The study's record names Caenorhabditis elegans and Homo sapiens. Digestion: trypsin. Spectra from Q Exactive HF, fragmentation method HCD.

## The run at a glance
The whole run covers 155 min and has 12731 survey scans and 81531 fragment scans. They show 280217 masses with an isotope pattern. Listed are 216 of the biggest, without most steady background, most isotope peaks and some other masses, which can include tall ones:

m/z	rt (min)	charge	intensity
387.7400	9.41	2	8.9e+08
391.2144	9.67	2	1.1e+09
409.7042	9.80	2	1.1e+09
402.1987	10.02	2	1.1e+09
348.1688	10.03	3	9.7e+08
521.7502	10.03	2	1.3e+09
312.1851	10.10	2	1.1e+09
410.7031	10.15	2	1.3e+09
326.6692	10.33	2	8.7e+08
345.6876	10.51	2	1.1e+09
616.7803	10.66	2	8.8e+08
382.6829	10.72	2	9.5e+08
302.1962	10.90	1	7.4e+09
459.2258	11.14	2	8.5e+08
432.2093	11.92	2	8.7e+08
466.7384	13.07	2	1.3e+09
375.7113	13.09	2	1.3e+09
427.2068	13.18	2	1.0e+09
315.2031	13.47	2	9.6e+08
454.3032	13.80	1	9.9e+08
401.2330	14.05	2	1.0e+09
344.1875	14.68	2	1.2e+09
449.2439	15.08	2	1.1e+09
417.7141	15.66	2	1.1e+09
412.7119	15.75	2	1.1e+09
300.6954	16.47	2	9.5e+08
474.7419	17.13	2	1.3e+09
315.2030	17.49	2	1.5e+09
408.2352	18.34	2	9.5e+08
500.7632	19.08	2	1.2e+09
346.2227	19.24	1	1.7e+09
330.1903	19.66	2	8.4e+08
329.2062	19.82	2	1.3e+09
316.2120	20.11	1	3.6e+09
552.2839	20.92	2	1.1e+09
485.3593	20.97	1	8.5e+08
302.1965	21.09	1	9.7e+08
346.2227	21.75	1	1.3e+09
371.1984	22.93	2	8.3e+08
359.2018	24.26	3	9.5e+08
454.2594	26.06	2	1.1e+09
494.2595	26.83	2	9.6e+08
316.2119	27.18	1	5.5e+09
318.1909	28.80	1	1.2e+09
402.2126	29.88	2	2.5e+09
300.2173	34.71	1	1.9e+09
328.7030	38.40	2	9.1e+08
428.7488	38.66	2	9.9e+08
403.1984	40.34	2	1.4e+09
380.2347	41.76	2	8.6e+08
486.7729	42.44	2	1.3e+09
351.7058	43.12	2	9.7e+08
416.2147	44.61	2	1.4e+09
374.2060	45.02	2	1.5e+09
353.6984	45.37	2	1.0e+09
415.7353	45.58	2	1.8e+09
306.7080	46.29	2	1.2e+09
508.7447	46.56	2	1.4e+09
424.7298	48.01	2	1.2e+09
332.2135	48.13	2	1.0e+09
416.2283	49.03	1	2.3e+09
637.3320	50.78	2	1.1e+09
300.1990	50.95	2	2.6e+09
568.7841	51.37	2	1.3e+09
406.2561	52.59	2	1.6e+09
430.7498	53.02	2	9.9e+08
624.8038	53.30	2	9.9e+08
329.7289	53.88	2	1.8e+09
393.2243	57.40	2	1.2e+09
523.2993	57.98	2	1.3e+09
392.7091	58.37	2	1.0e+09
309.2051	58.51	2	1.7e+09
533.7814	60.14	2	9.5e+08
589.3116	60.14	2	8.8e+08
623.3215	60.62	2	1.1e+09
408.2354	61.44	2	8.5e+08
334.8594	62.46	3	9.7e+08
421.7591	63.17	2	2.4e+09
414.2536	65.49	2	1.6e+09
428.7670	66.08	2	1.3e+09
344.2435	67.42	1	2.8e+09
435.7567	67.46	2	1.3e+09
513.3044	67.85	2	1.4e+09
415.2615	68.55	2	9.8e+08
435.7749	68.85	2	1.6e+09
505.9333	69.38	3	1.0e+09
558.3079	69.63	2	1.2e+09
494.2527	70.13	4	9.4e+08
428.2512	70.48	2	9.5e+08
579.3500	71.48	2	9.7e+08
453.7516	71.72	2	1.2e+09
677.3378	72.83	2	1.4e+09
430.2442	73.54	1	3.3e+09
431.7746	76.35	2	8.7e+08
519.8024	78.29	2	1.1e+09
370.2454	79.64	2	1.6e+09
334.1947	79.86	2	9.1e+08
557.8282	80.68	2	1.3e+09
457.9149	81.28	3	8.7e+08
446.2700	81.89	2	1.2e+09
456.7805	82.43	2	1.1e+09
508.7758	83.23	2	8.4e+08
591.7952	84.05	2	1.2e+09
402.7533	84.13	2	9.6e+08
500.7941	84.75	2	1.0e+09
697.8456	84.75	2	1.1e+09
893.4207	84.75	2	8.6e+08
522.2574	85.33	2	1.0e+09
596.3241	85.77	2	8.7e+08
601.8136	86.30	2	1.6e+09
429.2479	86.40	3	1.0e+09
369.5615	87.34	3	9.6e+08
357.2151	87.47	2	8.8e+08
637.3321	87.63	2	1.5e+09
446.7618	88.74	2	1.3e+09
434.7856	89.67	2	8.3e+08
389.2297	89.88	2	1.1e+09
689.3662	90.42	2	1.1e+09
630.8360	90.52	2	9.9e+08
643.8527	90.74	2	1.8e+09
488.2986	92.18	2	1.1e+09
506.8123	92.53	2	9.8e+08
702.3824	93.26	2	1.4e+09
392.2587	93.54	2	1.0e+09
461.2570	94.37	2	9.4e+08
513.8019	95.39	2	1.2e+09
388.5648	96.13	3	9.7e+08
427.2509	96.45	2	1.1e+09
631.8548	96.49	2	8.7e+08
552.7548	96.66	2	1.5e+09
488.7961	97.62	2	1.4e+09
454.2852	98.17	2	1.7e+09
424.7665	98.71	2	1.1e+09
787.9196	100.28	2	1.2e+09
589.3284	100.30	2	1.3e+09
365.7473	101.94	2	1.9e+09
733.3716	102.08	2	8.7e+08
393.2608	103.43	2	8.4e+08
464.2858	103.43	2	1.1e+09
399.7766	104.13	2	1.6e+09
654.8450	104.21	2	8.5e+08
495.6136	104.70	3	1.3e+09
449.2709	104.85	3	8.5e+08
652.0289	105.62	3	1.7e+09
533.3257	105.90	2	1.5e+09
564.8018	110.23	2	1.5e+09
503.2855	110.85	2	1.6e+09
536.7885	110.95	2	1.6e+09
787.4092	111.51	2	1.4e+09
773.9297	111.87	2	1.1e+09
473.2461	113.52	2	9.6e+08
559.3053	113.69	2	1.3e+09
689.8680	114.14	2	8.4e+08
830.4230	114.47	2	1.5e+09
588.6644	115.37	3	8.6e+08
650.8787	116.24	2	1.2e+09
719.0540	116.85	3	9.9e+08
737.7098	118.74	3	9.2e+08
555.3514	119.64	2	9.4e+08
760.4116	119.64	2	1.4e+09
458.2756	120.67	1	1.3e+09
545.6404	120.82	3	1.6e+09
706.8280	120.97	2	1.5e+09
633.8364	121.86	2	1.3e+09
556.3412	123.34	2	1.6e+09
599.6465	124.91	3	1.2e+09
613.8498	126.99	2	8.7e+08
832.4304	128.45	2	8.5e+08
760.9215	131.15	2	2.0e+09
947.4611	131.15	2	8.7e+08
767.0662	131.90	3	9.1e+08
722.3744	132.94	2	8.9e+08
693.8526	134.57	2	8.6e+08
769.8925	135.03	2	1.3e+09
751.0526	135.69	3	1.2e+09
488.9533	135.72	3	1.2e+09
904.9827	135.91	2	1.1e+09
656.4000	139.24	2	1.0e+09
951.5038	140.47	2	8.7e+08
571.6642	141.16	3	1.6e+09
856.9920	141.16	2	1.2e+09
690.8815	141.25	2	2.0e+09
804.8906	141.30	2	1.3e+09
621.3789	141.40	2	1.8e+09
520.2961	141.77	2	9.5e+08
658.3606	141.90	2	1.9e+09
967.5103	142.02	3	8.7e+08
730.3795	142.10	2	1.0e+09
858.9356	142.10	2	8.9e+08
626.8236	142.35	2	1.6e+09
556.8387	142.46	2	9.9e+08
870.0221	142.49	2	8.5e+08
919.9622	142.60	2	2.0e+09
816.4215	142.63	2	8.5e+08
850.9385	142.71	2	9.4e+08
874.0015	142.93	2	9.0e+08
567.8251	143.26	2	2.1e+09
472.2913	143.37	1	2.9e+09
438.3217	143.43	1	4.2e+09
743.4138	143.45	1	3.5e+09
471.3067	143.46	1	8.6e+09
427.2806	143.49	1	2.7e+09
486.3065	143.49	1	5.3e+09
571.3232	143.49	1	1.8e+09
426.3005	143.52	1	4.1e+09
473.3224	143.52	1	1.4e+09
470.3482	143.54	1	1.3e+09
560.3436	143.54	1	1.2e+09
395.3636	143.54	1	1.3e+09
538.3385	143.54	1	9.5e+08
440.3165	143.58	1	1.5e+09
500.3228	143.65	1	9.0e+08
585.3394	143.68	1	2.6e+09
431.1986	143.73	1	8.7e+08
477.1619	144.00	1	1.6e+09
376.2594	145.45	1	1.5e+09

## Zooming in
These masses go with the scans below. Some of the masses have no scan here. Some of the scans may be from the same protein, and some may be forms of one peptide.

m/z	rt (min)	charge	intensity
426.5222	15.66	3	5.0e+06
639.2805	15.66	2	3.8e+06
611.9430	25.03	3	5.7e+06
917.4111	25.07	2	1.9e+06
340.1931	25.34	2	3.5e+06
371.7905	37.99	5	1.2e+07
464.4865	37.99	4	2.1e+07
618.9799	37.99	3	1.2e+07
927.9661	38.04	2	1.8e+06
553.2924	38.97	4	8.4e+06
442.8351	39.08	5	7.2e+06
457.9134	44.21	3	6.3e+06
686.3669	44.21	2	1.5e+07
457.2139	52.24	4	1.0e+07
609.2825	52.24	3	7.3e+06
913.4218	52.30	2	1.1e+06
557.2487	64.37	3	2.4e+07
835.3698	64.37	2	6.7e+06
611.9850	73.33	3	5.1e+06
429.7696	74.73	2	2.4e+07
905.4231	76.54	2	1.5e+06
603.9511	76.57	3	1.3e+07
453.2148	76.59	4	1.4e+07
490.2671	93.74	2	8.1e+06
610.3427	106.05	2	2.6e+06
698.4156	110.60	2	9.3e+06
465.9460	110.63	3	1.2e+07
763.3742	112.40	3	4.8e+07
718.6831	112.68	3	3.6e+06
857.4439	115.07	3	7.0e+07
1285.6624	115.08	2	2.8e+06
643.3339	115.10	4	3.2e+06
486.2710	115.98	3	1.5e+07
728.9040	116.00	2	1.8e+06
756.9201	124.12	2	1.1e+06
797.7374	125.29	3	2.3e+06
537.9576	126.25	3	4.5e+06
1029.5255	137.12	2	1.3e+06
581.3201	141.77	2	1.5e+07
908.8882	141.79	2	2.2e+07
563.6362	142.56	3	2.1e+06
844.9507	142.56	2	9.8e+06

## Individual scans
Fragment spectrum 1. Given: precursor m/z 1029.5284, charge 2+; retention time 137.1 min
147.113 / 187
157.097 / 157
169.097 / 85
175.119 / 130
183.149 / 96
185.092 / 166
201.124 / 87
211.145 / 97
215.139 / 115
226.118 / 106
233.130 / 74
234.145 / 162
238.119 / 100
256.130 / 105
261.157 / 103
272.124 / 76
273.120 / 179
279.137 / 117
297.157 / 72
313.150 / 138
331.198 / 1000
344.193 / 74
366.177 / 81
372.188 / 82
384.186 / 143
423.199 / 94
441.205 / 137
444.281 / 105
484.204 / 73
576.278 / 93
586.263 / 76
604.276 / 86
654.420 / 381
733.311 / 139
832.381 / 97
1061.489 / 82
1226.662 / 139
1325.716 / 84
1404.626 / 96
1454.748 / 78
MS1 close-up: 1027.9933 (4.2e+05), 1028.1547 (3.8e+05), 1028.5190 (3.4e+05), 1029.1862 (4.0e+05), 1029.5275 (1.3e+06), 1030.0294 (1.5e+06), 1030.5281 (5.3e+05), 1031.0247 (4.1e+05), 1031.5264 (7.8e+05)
Annotation: y1 = 147.113, y2 = 261.157, b3 = 273.120, b4 = 372.188, y3-H2O = 344.193
Rank 1: TGNVLSYTNVDTLVM(ox)ATNK selected as M+1
Posterior probability: 0.45

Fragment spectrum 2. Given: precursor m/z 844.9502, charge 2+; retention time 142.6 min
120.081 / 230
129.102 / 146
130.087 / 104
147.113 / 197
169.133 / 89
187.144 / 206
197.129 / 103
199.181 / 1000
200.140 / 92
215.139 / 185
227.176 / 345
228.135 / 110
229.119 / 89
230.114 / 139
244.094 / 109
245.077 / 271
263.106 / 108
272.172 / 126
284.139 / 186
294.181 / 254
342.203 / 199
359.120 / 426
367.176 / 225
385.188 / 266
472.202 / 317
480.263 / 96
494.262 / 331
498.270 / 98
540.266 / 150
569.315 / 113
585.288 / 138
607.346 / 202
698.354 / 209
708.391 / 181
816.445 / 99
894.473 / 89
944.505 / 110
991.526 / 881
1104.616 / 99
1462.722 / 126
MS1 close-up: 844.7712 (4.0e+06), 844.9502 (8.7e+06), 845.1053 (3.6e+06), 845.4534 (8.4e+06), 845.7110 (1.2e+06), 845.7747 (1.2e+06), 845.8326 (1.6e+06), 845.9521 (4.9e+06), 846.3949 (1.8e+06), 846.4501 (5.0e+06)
Annotation: y1 = 147.113, y2 = 294.181, y4 = 494.262, y5 = 607.346, y6 = 708.391, y7 = 894.473, y8 = 991.526, y9 = 1104.616, y12 = 1462.722, b2 = 227.176, b3 = 342.203, b5 = 585.288, y1-H2O = 129.102, y1-NH3 = 130.087, a2 = 199.181, int. TI-CO = 187.144, int. TI-H2O = 197.129, int. NL-CO = 200.140, int. TI = 215.139, int. NL = 228.135, int. ID = 229.119, int. EN = 244.094, int. DE = 245.077, int. PW = 284.139, int. DEN = 359.120, int. PWT-H2O = 367.176, int. PWT = 385.188, int. IDEN = 472.202, int. LPWT = 498.270, int. PWTIAE = 698.354, immonium F = 120.081
Rank 1: LIDENLPWTIAEFK
Posterior probability: 0.99

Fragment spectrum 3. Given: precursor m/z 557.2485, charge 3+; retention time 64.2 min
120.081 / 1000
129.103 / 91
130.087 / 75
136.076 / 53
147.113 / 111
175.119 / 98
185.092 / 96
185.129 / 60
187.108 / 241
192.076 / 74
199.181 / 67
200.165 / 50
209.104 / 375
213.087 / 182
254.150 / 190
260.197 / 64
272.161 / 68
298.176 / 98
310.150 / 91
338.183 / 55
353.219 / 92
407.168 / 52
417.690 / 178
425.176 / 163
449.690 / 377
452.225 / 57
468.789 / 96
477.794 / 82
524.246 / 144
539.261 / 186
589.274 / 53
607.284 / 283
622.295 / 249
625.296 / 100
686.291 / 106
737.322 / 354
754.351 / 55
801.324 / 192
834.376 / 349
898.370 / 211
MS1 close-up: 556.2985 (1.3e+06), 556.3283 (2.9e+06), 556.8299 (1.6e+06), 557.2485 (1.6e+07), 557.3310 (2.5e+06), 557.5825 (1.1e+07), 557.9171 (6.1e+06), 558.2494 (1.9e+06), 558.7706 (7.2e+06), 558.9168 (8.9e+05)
Annotation: y1 = 175.119, y2 = 338.183, y3 = 452.225, y4 = 539.261, y5 = 686.291, y6 = 801.324, y7 = 898.370, y7++ = 449.690, b2 = 209.104, b3 = 310.150, b4 = 425.176, b5 = 524.246, b6 = 625.296, y5-CH4SO = 622.295, y6-CH4SO = 737.322, y7-CH4SO = 834.376, y7-CH4SO++ = 417.690, b4-H2O = 407.168, b6-H2O = 607.284, b7-H2O = 754.351, int. PD-CO = 185.092, int. PD = 213.087, immonium F = 120.081, immonium Y = 136.076
Rank 1: AHTDVTFPDM(ox)SNYR
Posterior probability: 0.99

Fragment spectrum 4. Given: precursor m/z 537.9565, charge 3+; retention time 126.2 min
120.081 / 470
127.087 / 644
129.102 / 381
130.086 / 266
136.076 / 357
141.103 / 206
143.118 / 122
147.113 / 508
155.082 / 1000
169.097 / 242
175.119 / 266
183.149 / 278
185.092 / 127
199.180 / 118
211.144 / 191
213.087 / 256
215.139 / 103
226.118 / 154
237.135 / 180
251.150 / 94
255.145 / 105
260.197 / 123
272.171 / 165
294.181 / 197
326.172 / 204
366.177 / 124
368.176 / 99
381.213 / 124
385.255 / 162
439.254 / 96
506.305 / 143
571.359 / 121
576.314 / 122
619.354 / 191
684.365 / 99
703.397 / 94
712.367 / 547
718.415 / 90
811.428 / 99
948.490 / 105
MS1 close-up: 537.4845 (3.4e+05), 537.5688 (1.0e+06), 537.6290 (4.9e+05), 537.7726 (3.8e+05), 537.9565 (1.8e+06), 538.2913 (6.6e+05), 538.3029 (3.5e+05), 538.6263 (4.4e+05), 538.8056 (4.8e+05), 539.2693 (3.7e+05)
Annotation: y1 = 147.113, y2 = 294.181, y3 = 381.213, y6 = 712.367, y7 = 811.428, y8 = 948.490, b2 = 155.082, b3 = 226.118, y1-H2O = 129.102, y1-NH3 = 130.086, a2 = 127.087, int. PA-CO = 141.103, int. PA = 169.097, int. PL-CO = 183.149, int. PL = 211.144, int. HV = 237.135, int. LH = 251.150, int. PLN(deam) = 326.172, int. N(deam)LH = 366.177, int. PLN(deam)L = 439.254, int. PLN(deam)LH = 576.314, immonium F = 120.081, immonium Y = 136.076
Rank 1: GPAPLN(deam)LHVPAYSFK
Posterior probability: 0.90

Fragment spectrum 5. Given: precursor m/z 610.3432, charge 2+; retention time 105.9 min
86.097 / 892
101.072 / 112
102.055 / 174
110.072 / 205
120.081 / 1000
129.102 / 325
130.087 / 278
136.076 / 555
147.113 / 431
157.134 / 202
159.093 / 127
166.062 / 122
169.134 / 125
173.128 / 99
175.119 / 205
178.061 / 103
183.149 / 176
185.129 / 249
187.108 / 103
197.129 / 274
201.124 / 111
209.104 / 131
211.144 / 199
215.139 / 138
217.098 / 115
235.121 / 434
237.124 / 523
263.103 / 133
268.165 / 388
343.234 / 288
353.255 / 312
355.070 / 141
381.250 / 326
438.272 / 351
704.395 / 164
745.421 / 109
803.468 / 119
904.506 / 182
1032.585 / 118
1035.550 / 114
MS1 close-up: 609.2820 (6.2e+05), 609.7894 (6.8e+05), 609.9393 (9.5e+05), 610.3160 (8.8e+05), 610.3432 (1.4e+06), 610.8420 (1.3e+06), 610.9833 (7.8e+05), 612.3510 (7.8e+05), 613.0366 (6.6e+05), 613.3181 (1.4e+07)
Annotation: y1 = 175.119, y6 = 704.395, y7 = 803.468, y8 = 904.506, y9 = 1035.550, b2 = 185.129, a2 = 157.134, immonium L/I = 86.097, immonium E = 102.055
Rank 1: IAMTVTESLVR
Posterior probability: 0.99

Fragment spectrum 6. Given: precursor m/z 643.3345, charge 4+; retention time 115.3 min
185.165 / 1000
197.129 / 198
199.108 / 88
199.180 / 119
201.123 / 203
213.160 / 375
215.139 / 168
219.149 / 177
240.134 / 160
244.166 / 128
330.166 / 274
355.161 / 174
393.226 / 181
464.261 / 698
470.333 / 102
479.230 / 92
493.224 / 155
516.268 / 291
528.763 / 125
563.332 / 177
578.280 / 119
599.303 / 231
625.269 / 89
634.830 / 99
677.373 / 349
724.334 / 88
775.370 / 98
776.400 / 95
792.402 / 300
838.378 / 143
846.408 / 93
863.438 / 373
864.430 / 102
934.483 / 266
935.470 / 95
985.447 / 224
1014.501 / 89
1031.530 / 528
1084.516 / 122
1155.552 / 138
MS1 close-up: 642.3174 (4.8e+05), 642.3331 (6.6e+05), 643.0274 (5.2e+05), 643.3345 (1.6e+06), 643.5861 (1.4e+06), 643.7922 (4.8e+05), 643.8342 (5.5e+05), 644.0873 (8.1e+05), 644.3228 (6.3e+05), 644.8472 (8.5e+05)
Annotation: y3 = 393.226, y4 = 464.261, y5 = 563.332, y6 = 677.373, y7 = 792.402, y8 = 863.438, y9 = 934.483, y10 = 1031.530, y10++ = 516.268, b2 = 213.160, b11++ = 599.303, y7-NH3 = 775.370, y8-NH3 = 846.408, y10-NH3 = 1014.501, a2 = 185.165, int. TP = 199.108, int. IS = 201.123, int. PAA = 240.134, int. PAAD = 355.161
Rank 1: VISGSQQHVNFVAATPAADNVAAFR
Posterior probability: 0.90

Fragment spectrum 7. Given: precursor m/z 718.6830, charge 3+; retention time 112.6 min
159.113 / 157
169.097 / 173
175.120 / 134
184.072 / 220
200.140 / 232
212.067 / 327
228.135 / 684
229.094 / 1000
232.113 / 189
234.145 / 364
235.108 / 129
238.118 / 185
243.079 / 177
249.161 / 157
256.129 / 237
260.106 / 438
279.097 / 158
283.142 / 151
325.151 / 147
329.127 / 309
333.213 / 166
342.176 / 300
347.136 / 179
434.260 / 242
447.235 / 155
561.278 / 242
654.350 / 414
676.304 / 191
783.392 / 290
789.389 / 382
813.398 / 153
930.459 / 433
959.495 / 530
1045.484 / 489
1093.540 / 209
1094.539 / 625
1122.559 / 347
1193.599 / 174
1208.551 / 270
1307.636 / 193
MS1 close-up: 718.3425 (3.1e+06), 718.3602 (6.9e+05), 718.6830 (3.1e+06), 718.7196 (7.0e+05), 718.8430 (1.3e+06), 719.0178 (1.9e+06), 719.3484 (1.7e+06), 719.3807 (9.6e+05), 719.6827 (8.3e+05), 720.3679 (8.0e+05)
Annotation: y3 = 447.235, y4 = 561.278, y5 = 676.304, y6 = 789.389, y8 = 959.495, y9 = 1122.559, y10 = 1193.599, y11 = 1307.636, b2 = 260.106, b3 = 347.136, b3-H2O = 329.127, a2 = 232.113
Rank 1: VC(cam)SVGSGSLNAYGILDNHYK
Posterior probability: 0.99

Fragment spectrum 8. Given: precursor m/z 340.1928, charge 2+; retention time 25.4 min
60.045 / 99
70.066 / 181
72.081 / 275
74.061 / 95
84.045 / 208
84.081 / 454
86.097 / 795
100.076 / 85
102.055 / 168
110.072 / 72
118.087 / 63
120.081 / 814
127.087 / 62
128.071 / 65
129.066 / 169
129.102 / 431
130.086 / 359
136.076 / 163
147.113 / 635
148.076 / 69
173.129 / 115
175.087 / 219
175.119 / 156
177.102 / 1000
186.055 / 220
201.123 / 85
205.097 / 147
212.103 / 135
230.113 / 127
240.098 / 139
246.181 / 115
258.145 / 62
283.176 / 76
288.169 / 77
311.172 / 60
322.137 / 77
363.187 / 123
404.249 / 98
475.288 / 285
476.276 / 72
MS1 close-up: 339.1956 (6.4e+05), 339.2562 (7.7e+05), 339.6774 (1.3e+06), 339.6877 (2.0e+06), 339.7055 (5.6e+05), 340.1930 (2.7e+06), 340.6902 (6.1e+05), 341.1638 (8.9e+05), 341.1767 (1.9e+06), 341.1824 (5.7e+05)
Annotation: nothing assigned
Rank 1: unidentified

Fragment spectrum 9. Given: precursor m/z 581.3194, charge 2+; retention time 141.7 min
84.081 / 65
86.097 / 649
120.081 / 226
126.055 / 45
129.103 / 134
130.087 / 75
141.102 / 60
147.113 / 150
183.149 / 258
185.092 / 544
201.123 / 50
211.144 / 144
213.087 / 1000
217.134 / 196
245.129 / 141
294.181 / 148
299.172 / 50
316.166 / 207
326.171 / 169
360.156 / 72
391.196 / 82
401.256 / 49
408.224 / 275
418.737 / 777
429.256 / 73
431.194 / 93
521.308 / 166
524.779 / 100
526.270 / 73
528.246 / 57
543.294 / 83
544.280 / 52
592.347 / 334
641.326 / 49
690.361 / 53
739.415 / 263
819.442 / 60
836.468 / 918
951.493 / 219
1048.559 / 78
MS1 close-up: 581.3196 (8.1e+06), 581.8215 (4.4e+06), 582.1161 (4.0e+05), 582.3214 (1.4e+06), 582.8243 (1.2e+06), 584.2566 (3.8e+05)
Annotation: y1 = 147.113, y2 = 294.181, y3 = 408.224, y4 = 521.308, y5 = 592.347, y6 = 739.415, y7 = 836.468, y7++ = 418.737, y8 = 951.493, y9++ = 524.779, b2 = 211.144, b3 = 326.171, b6 = 641.326, y1-H2O = 129.103, y1-NH3 = 130.087, y3-NH3 = 391.196, y7-NH3 = 819.442, a2 = 183.149, int. PD-CO = 185.092, int. PD = 213.087, int. PF-CO = 217.134, int. PF = 245.129, int. ALN = 299.172, int. PFA = 316.166, int. DPF = 360.156, int. DPFA = 431.194, int. PDPFA = 528.246, int. PFALN = 543.294, int. PFALNF = 690.361, immonium K-NH3 = 84.081, immonium L/I = 86.097, immonium F = 120.081
Rank 1: LPDPFALNFK
Posterior probability: 0.99

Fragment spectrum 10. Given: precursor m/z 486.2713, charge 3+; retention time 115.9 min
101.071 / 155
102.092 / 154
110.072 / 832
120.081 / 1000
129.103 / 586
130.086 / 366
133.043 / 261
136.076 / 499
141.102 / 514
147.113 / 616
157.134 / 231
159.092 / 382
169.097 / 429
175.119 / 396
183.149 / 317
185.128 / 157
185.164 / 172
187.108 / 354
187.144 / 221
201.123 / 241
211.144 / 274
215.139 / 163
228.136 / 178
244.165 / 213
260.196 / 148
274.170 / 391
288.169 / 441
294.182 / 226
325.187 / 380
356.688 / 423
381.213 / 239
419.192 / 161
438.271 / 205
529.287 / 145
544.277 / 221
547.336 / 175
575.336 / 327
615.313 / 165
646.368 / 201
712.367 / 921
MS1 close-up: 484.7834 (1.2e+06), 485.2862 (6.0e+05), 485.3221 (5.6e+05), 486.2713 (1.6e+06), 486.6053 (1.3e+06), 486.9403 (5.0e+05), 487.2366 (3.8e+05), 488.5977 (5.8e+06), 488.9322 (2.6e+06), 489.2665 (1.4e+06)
Compared with scan 4, this peptide measures about 155.06 Da lighter. Shared peaks include scan 4's y1, y2, y3 and y6.
Annotation: y1 = 147.113, y2 = 294.182, y3 = 381.213, y4 = 544.277, y5 = 615.313, y6 = 712.367, y6++ = 356.688, b2 = 169.097, b6 = 646.368, y1-H2O = 129.103, y1-NH3 = 130.086, a2 = 141.102, int. PL-CO = 183.149, int. PL = 211.144, int. LN = 228.136, int. PLN = 325.187, int. PAYS = 419.192, int. PLNL = 438.271, immonium H = 110.072, immonium F = 120.081, immonium Y = 136.076
Rank 1: APLNLHVPAYSFK
Posterior probability: 0.99

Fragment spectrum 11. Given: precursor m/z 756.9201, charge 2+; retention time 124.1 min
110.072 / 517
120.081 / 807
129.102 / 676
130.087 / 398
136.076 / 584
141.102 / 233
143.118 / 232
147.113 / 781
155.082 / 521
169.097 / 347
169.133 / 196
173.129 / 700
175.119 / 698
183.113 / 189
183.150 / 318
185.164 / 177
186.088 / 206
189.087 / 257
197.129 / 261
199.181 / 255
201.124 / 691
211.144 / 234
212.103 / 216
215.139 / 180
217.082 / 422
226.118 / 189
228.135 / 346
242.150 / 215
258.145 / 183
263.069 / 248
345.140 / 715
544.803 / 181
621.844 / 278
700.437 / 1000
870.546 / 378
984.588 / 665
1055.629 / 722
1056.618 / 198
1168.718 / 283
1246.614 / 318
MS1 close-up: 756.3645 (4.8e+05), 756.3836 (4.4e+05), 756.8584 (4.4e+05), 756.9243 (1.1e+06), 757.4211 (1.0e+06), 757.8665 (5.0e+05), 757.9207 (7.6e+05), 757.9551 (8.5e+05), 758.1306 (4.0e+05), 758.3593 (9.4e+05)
Annotation: y1 = 175.119, y6 = 700.437, y8 = 870.546, y9 = 984.588, y10 = 1055.629, y11 = 1168.718, b2 = 217.082, b3 = 345.140, a2 = 189.087
Rank 1: SEQLANGLPTTLIR
Posterior probability: 0.90

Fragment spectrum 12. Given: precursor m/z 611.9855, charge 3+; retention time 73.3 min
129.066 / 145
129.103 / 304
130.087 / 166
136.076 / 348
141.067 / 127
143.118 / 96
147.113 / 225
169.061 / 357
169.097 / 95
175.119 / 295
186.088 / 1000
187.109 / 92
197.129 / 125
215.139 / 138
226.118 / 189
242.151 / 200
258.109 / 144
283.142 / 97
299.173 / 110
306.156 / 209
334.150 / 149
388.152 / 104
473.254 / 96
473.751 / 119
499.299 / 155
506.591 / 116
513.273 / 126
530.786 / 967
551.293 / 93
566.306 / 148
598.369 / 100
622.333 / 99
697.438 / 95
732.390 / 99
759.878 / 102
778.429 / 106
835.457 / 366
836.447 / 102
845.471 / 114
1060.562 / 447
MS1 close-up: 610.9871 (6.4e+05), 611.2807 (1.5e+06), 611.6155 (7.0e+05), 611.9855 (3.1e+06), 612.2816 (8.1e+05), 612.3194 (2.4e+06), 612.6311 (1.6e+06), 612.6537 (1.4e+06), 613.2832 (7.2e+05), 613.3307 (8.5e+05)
Annotation: y1 = 175.119, y6 = 778.429, y7 = 835.457, y9 = 1060.562, y9++ = 530.786, y10++ = 566.306, b2 = 186.088, b3 = 299.173, y8-NH3++ = 473.751, y13-NH3++ = 759.878, b2-NH3 = 169.061, int. AP = 169.097, int. PQ = 226.118, int. QI = 242.151, int. QE = 258.109, int. PQG = 283.142
Rank 1: GQIQEFAPQGPHQLQR
Posterior probability: 0.90

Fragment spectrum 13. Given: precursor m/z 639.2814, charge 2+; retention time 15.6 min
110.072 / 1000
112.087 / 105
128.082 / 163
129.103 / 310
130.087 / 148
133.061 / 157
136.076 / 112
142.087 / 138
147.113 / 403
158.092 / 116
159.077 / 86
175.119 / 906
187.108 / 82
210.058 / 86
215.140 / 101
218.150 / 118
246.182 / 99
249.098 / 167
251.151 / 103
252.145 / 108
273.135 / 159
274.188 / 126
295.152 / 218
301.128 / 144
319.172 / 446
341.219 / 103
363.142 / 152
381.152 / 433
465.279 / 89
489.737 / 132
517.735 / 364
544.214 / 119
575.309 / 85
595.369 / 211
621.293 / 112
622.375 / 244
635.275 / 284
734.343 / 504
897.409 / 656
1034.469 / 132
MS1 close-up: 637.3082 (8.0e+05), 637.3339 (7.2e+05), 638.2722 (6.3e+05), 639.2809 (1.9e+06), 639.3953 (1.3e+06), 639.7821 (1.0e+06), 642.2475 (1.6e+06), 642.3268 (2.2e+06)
Annotation: y1 = 175.119, y3 = 319.172, y6 = 635.275, y7 = 734.343, y8 = 897.409, y9 = 1034.469, y9++ = 517.735, b3 = 381.152, b4 = 544.214, y1-NH3 = 158.092, b3-H2O = 363.142, int. HY-CO = 273.135, int. HY = 301.128, immonium H = 110.072, immonium R-NH3 = 112.087, immonium Y = 136.076
Rank 1: DQHYVNSDGSR
Posterior probability: 0.99

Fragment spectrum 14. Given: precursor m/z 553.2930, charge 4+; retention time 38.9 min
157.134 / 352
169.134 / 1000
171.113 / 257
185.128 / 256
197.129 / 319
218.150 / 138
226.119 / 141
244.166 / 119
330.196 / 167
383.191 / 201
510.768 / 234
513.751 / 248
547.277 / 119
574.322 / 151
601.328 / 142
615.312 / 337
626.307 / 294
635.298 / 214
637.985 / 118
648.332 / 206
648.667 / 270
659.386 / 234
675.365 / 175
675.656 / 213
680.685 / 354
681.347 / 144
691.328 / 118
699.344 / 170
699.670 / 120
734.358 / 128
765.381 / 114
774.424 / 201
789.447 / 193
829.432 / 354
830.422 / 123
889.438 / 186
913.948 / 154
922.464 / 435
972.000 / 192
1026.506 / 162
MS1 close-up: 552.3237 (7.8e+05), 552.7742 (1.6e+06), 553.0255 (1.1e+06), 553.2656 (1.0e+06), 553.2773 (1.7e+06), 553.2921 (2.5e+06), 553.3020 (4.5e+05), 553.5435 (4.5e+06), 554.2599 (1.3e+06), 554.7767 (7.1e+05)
Annotation: y5 = 659.386, y5++ = 330.196, y7 = 889.438, y8 = 1026.506, y8++ = 513.751, y10++ = 626.307, y13++ = 829.432, y15++ = 922.464, y15+++ = 615.312, y16++ = 972.000, y16+++ = 648.332, y17+++ = 680.685, y17++++ = 510.768, b2 = 171.113, y15-NH3++ = 913.948, int. VP-CO = 169.134, int. VP = 197.129, int. PQ = 226.119, int. PVAD = 383.191, y16+++ isotope = 648.667
Rank 1: AVPVADLRHPQHDDERVQK
Posterior probability: 0.99

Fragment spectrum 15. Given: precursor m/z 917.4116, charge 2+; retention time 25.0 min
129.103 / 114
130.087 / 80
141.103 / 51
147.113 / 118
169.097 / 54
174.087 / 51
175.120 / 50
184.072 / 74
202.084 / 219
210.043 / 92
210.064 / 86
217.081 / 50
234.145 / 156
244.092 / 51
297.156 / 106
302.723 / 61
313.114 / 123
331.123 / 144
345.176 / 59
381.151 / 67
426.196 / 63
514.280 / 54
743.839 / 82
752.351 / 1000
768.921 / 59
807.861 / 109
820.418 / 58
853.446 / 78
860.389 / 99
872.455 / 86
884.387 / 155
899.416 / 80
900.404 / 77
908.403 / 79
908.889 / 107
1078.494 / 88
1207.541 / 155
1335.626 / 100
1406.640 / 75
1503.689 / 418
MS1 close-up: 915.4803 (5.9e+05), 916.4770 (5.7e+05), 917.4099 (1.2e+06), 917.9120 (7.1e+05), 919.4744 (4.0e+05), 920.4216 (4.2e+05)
Annotation: y1 = 147.113, y2 = 234.145, y7 = 820.418, y9 = 1078.494, y10 = 1207.541, y12 = 1406.640, y13 = 1503.689, y13++ = 752.351, y15++ = 860.389, b2 = 202.084, b3 = 331.123, y1-H2O = 129.103, y1-NH3 = 130.087, y3-H2O = 345.176, y13-NH3++ = 743.839, y14-H2O++ = 807.861, b2-H2O = 184.072, b3-H2O = 313.114, a2 = 174.087, precursor-H2O++ = 908.403, precursor-NH3++ = 908.889, int. PA-CO = 141.103, int. PA = 169.097, int. SE = 217.081, int. PAQ = 297.156, int. EPAQ = 426.196
Rank 1: NSEPAQEEETRAEESK
Posterior probability: 0.99

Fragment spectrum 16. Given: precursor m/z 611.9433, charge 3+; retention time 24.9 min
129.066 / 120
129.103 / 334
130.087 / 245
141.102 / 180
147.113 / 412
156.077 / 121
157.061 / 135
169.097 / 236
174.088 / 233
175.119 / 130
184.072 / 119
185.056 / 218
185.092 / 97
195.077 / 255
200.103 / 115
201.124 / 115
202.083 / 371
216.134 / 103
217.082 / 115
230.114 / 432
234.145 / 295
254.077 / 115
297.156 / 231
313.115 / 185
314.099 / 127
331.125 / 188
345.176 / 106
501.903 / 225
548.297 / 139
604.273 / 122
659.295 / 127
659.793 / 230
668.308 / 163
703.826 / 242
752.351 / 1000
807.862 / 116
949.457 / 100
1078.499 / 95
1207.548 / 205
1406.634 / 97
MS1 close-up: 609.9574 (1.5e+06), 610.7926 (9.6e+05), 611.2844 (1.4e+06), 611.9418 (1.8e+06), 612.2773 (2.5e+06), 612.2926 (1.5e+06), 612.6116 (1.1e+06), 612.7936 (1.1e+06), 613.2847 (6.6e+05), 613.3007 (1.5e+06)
The same neutral mass as scan 15, at another charge and at about the same time. Recurring here: scan 15's b2, b3, y1, y2, y9, y10, y12 and y13++.
Annotation: y1 = 147.113, y2 = 234.145, y8 = 949.457, y9 = 1078.499, y10 = 1207.548, y10++ = 604.273, y11++ = 668.308, y12 = 1406.634, y12++ = 703.826, y13++ = 752.351, y13+++ = 501.903, b2 = 202.083, b3 = 331.125, y1-H2O = 129.103, y1-NH3 = 130.087, y2-H2O = 216.134, y3-H2O = 345.176, y11-H2O++ = 659.295, y11-NH3++ = 659.793, y14-H2O++ = 807.862, b2-H2O = 184.072, b2-NH3 = 185.056, b3-H2O = 313.115, b3-NH3 = 314.099, a2 = 174.088, int. PA-CO = 141.102, int. PA = 169.097, int. AQ = 200.103, int. SE = 217.082, int. PAQ = 297.156
Rank 1: NSEPAQEEETRAEESK
Posterior probability: 0.99

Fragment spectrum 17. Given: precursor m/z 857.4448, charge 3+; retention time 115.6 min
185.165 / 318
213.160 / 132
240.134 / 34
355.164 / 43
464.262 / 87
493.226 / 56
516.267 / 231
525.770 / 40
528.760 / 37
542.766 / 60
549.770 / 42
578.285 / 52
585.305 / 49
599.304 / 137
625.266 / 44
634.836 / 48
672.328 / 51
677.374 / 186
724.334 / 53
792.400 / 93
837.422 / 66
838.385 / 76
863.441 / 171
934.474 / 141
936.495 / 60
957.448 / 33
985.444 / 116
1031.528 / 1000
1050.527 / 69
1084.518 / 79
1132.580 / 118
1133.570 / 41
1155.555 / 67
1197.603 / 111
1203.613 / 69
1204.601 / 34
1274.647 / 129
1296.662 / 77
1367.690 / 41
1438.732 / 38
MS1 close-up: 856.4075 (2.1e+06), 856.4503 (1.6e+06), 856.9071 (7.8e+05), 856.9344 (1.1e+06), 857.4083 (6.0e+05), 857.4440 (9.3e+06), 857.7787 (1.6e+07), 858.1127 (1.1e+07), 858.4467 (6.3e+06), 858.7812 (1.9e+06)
Same neutral mass as scan 6, at another charge and at about the same time. Recurring here: that scan's b11++, y4, y6, y7, y8, y9, y10 and y10++.
Annotation: y4 = 464.262, y6 = 677.374, y7 = 792.400, y8 = 863.441, y9 = 934.474, y10 = 1031.528, y10++ = 516.267, y11 = 1132.580, y12 = 1203.613, y13 = 1274.647, b2 = 213.160, b8 = 837.422, b9 = 936.495, b10 = 1050.527, b10++ = 525.770, b11 = 1197.603, b11++ = 599.304, b12 = 1296.662, b14 = 1438.732, a2 = 185.165, int. PAA = 240.134, int. PAAD = 355.164
Rank 1: VISGSQQHVNFVAATPAADNVAAFR
Posterior probability: 0.99

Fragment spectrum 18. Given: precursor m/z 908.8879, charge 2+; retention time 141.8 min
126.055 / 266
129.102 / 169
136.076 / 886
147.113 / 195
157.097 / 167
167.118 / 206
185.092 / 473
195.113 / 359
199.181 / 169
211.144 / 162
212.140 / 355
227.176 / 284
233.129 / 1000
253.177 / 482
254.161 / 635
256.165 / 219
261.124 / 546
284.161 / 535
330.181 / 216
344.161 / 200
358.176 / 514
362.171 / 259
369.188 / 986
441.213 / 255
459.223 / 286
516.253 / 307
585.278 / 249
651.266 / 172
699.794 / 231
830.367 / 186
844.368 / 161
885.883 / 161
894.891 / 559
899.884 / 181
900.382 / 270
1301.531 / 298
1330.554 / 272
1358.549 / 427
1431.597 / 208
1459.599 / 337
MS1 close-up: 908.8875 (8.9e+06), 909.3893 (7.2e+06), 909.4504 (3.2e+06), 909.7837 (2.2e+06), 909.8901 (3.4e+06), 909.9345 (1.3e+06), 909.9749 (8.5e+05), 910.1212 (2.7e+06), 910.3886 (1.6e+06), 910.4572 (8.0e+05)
Annotation: nothing assigned
Rank 1: none found

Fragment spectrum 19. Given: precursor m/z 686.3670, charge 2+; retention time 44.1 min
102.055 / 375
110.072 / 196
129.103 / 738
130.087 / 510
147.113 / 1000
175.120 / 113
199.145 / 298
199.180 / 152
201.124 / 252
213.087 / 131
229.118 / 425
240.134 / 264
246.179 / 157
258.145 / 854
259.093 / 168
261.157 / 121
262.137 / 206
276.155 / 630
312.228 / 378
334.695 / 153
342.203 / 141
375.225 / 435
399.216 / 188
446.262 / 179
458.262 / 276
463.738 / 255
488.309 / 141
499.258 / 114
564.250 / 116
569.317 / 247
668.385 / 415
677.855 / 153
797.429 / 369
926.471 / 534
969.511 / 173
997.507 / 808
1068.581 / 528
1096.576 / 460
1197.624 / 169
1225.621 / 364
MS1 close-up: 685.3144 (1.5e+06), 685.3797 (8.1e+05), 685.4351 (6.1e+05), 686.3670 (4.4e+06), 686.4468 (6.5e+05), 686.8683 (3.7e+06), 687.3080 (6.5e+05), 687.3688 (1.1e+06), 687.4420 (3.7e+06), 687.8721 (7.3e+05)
Annotation: y1 = 147.113, y2 = 276.155, y3 = 375.225, y4 = 446.262, b6 = 668.385, b6++ = 334.695, b7 = 797.429, b7++ = 399.216, b8 = 926.471, b8++ = 463.738, b9 = 997.507, b9++ = 499.258, b10 = 1096.576, b11 = 1225.621, y1-H2O = 129.103, y1-NH3 = 130.087, y2-H2O = 258.145, y11-H2O = 1197.624, a9 = 969.511, a10 = 1068.581, precursor-NH3++ = 677.855, int. VE-CO = 201.124, int. VE = 229.118, int. EE = 259.093, immonium E = 102.055
Rank 1: RQLQAAEEAVEK
Posterior probability: 0.99

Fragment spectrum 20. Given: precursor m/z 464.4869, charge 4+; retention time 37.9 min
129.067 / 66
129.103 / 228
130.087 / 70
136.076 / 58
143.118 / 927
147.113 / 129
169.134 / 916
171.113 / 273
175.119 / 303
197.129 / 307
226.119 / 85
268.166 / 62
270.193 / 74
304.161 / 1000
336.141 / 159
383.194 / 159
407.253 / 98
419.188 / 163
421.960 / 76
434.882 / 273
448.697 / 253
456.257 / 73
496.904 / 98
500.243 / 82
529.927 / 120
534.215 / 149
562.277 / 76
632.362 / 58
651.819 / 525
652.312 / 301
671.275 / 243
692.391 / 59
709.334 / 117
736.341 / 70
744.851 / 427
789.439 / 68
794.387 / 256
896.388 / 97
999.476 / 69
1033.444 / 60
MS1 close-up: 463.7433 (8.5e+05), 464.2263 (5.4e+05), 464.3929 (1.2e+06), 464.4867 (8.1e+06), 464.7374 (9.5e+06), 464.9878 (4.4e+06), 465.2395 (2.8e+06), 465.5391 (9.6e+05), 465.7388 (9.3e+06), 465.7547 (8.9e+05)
Relative to scan 14, this peptide measures about 355.22 Da lighter. The peaks in common include scan 14's b2. Moved by the same mass, divided by the ion's charge: that scan's y5 to 304.161 (y2 here), y7 to 534.215 (y4 here), y8 to 671.275 (y5 here), y8++ to 336.141 (y5++ here), y10++ to 448.697 (y7++ here).
Annotation: y1 = 175.119, y2 = 304.161, y3 = 419.188, y4 = 534.215, y5 = 671.275, y5++ = 336.141, y7 = 896.388, y7++ = 448.697, y8 = 1033.444, y10++ = 651.819, y10+++ = 434.882, y11++ = 709.334, y12++ = 744.851, y12+++ = 496.904, y13++ = 794.387, y13+++ = 529.927, y14+++ = 562.277, y14++++ = 421.960, b2 = 171.113, b3 = 268.166, y12-NH3++ = 736.341, a2 = 143.118, int. VP-CO = 169.134, int. VP = 197.129, int. PQ = 226.119, int. LR = 270.193, int. PVAD = 383.194, int. LRH = 407.253, int. ADLR = 456.257
Rank 1: AVPVADLRHPQHDDER
Posterior probability: 0.99

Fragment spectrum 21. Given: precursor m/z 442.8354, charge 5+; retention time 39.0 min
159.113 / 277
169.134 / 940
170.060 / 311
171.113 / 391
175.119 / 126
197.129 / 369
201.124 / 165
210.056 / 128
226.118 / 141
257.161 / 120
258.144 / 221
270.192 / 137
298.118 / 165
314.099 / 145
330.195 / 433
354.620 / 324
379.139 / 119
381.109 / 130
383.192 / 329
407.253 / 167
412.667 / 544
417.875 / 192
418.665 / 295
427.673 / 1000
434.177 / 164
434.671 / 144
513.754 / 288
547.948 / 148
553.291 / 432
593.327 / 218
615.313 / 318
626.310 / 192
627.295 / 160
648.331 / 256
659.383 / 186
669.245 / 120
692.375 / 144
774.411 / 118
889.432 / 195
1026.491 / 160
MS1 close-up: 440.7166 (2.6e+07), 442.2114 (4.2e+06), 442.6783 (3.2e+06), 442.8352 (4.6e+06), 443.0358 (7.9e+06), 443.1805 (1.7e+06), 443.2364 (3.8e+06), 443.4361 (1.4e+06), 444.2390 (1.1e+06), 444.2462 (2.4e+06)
The same neutral mass as scan 14, at another charge and at about the same time. Recurring here: scan 14's y5, y5++, y7, y8, y8++, y10++, y15+++ and y16+++.
Annotation: y5 = 659.383, y5++ = 330.195, y6 = 774.411, y7 = 889.432, y8 = 1026.491, y8++ = 513.754, y10++ = 626.310, y10+++ = 417.875, y15+++ = 615.313, y16+++ = 648.331, b2 = 171.113, b6 = 553.291, y2-NH3 = 258.144, y4-NH3++ = 257.161, int. PVAD = 383.192, int. LRH = 407.253
Rank 1: AVPVADLRHPQHDDERVQK
Posterior probability: 0.99

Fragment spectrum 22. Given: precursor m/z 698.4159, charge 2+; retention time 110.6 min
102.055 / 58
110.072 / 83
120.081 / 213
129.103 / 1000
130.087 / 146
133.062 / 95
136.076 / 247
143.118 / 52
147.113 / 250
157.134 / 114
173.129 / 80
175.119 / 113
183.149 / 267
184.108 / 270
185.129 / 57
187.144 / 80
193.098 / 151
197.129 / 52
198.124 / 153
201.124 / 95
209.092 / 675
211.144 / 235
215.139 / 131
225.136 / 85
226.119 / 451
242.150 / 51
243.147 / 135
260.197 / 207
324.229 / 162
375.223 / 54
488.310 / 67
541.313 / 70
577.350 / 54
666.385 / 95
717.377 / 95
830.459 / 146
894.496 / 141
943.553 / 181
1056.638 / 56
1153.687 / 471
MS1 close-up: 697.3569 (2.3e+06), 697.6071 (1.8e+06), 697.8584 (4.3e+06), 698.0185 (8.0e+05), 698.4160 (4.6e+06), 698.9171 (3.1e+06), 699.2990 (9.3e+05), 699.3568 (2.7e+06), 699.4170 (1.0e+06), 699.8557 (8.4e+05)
Annotation: y1 = 147.113, y2 = 260.197, y3 = 375.223, y4 = 488.310, y6 = 717.377, y7 = 830.459, y8 = 943.553, y9 = 1056.638, y10 = 1153.687, y10++ = 577.350, b2 = 243.147, y1-H2O = 129.103, y1-NH3 = 130.087, b2-H2O = 225.136, b2-NH3 = 226.119, int. PIL = 324.229, int. PILLND = 666.385
Rank 1: NKPILLNDLDLK
Posterior probability: 0.99

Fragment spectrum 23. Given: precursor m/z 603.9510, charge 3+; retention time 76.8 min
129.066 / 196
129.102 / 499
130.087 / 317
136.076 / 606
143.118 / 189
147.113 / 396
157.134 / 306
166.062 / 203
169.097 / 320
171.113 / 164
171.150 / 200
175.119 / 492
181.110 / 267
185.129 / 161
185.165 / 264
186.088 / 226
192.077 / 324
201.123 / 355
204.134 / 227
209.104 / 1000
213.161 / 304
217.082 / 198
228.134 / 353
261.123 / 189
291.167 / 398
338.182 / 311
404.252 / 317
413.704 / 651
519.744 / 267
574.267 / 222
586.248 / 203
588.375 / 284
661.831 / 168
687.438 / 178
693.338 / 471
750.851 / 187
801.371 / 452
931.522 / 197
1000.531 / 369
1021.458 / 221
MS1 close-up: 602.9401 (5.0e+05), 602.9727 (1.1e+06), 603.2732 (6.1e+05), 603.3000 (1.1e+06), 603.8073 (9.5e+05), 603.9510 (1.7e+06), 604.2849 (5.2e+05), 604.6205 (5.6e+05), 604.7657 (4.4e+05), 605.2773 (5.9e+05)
Against scan 3, this peptide measures about 140.11 Da heavier. The peaks in common include scan 3's b2 and y1. Moved by the same mass, divided by the ion's charge: scan 3's y7++ to 519.744 (y8++ here).
Annotation: y1 = 175.119, y6++ = 413.704, y8++ = 519.744, y11++ = 693.338, y12++ = 750.851, y13++ = 801.371, b2 = 209.104, y8-NH3 = 1021.458, a2 = 181.110, immonium Y = 136.076
Rank 1: AHTDVTFPDMSNYRR
Posterior probability: 0.90

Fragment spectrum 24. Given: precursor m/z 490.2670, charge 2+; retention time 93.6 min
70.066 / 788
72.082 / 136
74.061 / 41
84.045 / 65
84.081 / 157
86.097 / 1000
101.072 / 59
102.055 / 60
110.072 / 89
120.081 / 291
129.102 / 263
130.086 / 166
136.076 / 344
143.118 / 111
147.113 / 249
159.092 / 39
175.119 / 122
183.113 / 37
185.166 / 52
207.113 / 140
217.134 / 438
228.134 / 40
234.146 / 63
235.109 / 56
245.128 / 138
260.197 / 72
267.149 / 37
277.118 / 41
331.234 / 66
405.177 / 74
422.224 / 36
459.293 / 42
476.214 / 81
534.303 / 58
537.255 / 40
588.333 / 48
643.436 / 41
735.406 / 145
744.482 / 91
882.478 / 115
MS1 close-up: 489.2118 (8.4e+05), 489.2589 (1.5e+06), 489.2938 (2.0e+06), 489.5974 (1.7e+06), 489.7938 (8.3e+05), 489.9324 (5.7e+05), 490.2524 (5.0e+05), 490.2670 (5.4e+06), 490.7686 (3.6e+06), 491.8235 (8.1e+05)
Annotation: y1 = 147.113, y2 = 260.197, y3 = 331.234, y4 = 459.293, y5 = 588.333, y6 = 735.406, y7 = 882.478, b2 = 245.128, y1-H2O = 129.102, y1-NH3 = 130.086, a2 = 217.134, int. FE = 277.118, int. FEQ = 405.177, int. FEQA = 476.214, immonium P = 70.066, immonium E-H2O = 84.045, immonium K-NH3 = 84.081, immonium L/I = 86.097, immonium Q = 101.072, immonium E = 102.055, immonium F = 120.081
Rank 1: PFFEQALK
Posterior probability: 0.99

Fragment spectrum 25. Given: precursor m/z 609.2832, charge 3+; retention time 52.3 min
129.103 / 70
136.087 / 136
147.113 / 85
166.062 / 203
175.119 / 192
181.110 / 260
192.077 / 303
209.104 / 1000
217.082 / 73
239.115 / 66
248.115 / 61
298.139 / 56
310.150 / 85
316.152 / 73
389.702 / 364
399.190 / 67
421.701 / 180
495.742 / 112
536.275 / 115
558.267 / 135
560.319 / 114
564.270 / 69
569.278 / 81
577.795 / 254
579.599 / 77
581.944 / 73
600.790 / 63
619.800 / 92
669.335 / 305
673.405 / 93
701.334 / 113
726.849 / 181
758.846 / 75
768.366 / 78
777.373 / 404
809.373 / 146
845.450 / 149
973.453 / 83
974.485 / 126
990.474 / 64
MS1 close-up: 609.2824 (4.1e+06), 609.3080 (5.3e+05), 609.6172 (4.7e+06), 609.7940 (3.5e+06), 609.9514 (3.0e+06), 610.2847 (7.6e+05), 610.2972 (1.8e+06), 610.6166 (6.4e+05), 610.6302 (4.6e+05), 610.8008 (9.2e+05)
Relative to scan 23, the neutral mass is about 16.00 Da heavier. Recurring here: scan 23's b2 and y1. Shifted by that mass, divided by the ion's charge: that scan's y6++ to 421.701, y11++ to 701.334, y12++ to 758.846, y13++ to 809.373.
Annotation: y1 = 175.119, y6++ = 421.701, y11++ = 701.334, y12++ = 758.846, y13++ = 809.373, b2 = 209.104, b3 = 310.150, y6-CH4SO++ = 389.702, y8-CH4SO = 990.474, y11-CH4SO++ = 669.335, y12-CH4SO++ = 726.849, y13-CH4SO++ = 777.373, a2 = 181.110, int. TDV-H2O = 298.139, int. TDV = 316.152
Rank 1: AHTDVTFPDM(ox)SNYRR
Posterior probability: 0.85

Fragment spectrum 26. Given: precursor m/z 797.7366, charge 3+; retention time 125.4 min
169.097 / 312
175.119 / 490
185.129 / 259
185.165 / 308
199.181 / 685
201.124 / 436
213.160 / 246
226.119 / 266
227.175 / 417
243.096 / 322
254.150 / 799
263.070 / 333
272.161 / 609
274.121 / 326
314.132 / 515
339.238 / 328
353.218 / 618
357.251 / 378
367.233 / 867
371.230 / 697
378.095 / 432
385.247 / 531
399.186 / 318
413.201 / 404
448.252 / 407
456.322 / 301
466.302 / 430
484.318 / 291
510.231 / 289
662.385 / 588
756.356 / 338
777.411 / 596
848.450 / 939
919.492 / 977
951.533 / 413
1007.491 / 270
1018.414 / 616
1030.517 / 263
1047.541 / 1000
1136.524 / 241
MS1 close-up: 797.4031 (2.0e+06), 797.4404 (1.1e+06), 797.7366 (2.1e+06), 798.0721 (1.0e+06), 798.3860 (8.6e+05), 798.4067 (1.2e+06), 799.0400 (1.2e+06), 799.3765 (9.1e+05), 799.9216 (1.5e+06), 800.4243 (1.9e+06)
Annotation: y1 = 175.119, y4 = 448.252, y6 = 662.385, y7 = 777.411, y8 = 848.450, y9 = 919.492, y10 = 1047.541, b2 = 227.175, y10-NH3 = 1030.517, a2 = 199.181, int. PAG = 226.119, int. GTI-H2O = 254.150, int. GTI = 272.161, int. DM(ox)D = 378.095
Rank 1: LLPAGSGGTIDM(ox)DVQAADTITTAR selected as M+1
Posterior probability: 0.80
Could also be: LLP(ox)AGSGGTIDMDVQAADTITTAR selected as M+1, 0.05
Same sequence; the site is what is uncertain.

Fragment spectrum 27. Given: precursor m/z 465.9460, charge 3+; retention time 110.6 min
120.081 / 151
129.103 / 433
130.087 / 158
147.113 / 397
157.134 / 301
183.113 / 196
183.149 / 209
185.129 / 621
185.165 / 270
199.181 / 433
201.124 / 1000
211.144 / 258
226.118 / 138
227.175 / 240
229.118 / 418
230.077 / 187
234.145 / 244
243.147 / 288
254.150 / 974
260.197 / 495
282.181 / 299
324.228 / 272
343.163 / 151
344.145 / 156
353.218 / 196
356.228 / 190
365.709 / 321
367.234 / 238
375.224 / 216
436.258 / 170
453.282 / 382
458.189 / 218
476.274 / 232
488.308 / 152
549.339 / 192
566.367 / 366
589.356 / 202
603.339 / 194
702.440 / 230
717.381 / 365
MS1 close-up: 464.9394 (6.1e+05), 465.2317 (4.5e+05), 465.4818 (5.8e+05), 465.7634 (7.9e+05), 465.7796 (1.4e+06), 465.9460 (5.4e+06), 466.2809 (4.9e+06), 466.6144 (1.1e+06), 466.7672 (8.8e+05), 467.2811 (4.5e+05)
Same neutral mass as scan 22, in a different charge state and at about the same time. Recurring here: that scan's b2, y1, y2, y3, y4 and y6.
Annotation: y1 = 147.113, y2 = 260.197, y3 = 375.224, y4 = 488.308, y5 = 603.339, y6 = 717.381, b2 = 243.147, b4 = 453.282, b5 = 566.367, y1-H2O = 129.103, y1-NH3 = 130.087, b2-NH3 = 226.118, b4-NH3 = 436.258, b5-NH3 = 549.339, int. PIL = 324.228, int. LND = 343.163, int. DLD = 344.145, int. NDLD = 458.189
Rank 1: NKPILLNDLDLK
Posterior probability: 0.99

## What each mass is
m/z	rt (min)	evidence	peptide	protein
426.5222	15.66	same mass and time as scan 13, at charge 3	DQHYVNSDGSR	clec-1
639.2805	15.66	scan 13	DQHYVNSDGSR	clec-1
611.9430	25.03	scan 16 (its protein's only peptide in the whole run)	NSEPAQEEETRAEESK	C10G8.8 (rests on one peptide)
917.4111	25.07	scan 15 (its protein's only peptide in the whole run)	NSEPAQEEETRAEESK	C10G8.8 (rests on one peptide)
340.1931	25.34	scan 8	unlabelled	-
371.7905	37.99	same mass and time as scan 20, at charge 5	AVPVADLRHPQHDDER	isp-1
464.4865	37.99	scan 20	AVPVADLRHPQHDDER	isp-1
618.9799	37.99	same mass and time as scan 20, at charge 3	AVPVADLRHPQHDDER	isp-1
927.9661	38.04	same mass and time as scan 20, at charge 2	AVPVADLRHPQHDDER	isp-1
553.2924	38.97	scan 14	AVPVADLRHPQHDDERVQK	isp-1
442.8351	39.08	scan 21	AVPVADLRHPQHDDERVQK	isp-1
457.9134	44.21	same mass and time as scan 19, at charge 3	RQLQAAEEAVEK	FYCO1
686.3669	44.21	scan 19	RQLQAAEEAVEK	FYCO1
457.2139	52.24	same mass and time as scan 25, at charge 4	AHTDVTFPDM(ox)SNYRR	isp-1
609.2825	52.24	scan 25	AHTDVTFPDM(ox)SNYRR	isp-1
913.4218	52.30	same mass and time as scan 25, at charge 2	AHTDVTFPDM(ox)SNYRR	isp-1
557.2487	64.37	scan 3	AHTDVTFPDM(ox)SNYR	isp-1
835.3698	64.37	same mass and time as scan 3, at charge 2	AHTDVTFPDM(ox)SNYR	isp-1
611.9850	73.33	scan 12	GQIQEFAPQGPHQLQR	let-711
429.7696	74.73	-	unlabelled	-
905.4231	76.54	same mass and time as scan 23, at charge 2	AHTDVTFPDMSNYRR	isp-1
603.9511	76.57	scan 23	AHTDVTFPDMSNYRR	isp-1
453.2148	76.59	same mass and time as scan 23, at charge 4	AHTDVTFPDMSNYRR	isp-1
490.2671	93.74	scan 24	PFFEQALK	rmd-2
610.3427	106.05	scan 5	IAMTVTESLVR	let-711
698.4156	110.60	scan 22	NKPILLNDLDLK	let-711
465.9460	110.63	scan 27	NKPILLNDLDLK	let-711
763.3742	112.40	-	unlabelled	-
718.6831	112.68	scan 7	VC(cam)SVGSGSLNAYGILDNHYK	pbs-5
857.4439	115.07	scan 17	VISGSQQHVNFVAATPAADNVAAFR	isp-1
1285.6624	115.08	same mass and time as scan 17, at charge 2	VISGSQQHVNFVAATPAADNVAAFR	isp-1
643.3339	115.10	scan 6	VISGSQQHVNFVAATPAADNVAAFR	isp-1
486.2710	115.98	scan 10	APLNLHVPAYSFK	isp-1
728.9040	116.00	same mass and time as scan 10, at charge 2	APLNLHVPAYSFK	isp-1
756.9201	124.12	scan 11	SEQLANGLPTTLIR	let-711
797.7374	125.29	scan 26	LLPAGSGGTIDM(ox)DVQAADTITTAR selected as M+1 (site uncertain)	let-711
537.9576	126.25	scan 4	GPAPLN(deam)LHVPAYSFK	isp-1
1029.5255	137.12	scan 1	TGNVLSYTNVDTLVM(ox)ATNK selected as M+1 (only a guess)	let-711, if the peptide is right
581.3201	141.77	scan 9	LPDPFALNFK	let-711
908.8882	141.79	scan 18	unlabelled	-
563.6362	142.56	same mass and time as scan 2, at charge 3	LIDENLPWTIAEFK	clec-1
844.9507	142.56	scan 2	LIDENLPWTIAEFK	clec-1

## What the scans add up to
- Scans 2 and 13: 2 peptides of C-type lectin domain-containing protein (clec-1, Q22966). These scans cover residues 40-53 and 92-102 of its 173 residues.
- Scans 3, 4, 6, 10, 14, 17, 20, 21, 23 and 25: 7 peptides of Cytochrome b-c1 complex subunit Rieske, mitochondrial (isp-1, O44512). These scans cover residues 14-38, 79-93, 190-208 and 253-267 of its 276 residues.
- Scans 5, 9, 11, 12, 22, 26 and 27: 6 peptides of CCR4-NOT transcription complex subunit let-711 (let-711, Q20937). These scans cover residues 297-320, 968-983, 1393-1404, 1634-1644, 2154-2167 and 2387-2396 of its 2641 residues. Scan 1 may belong here too.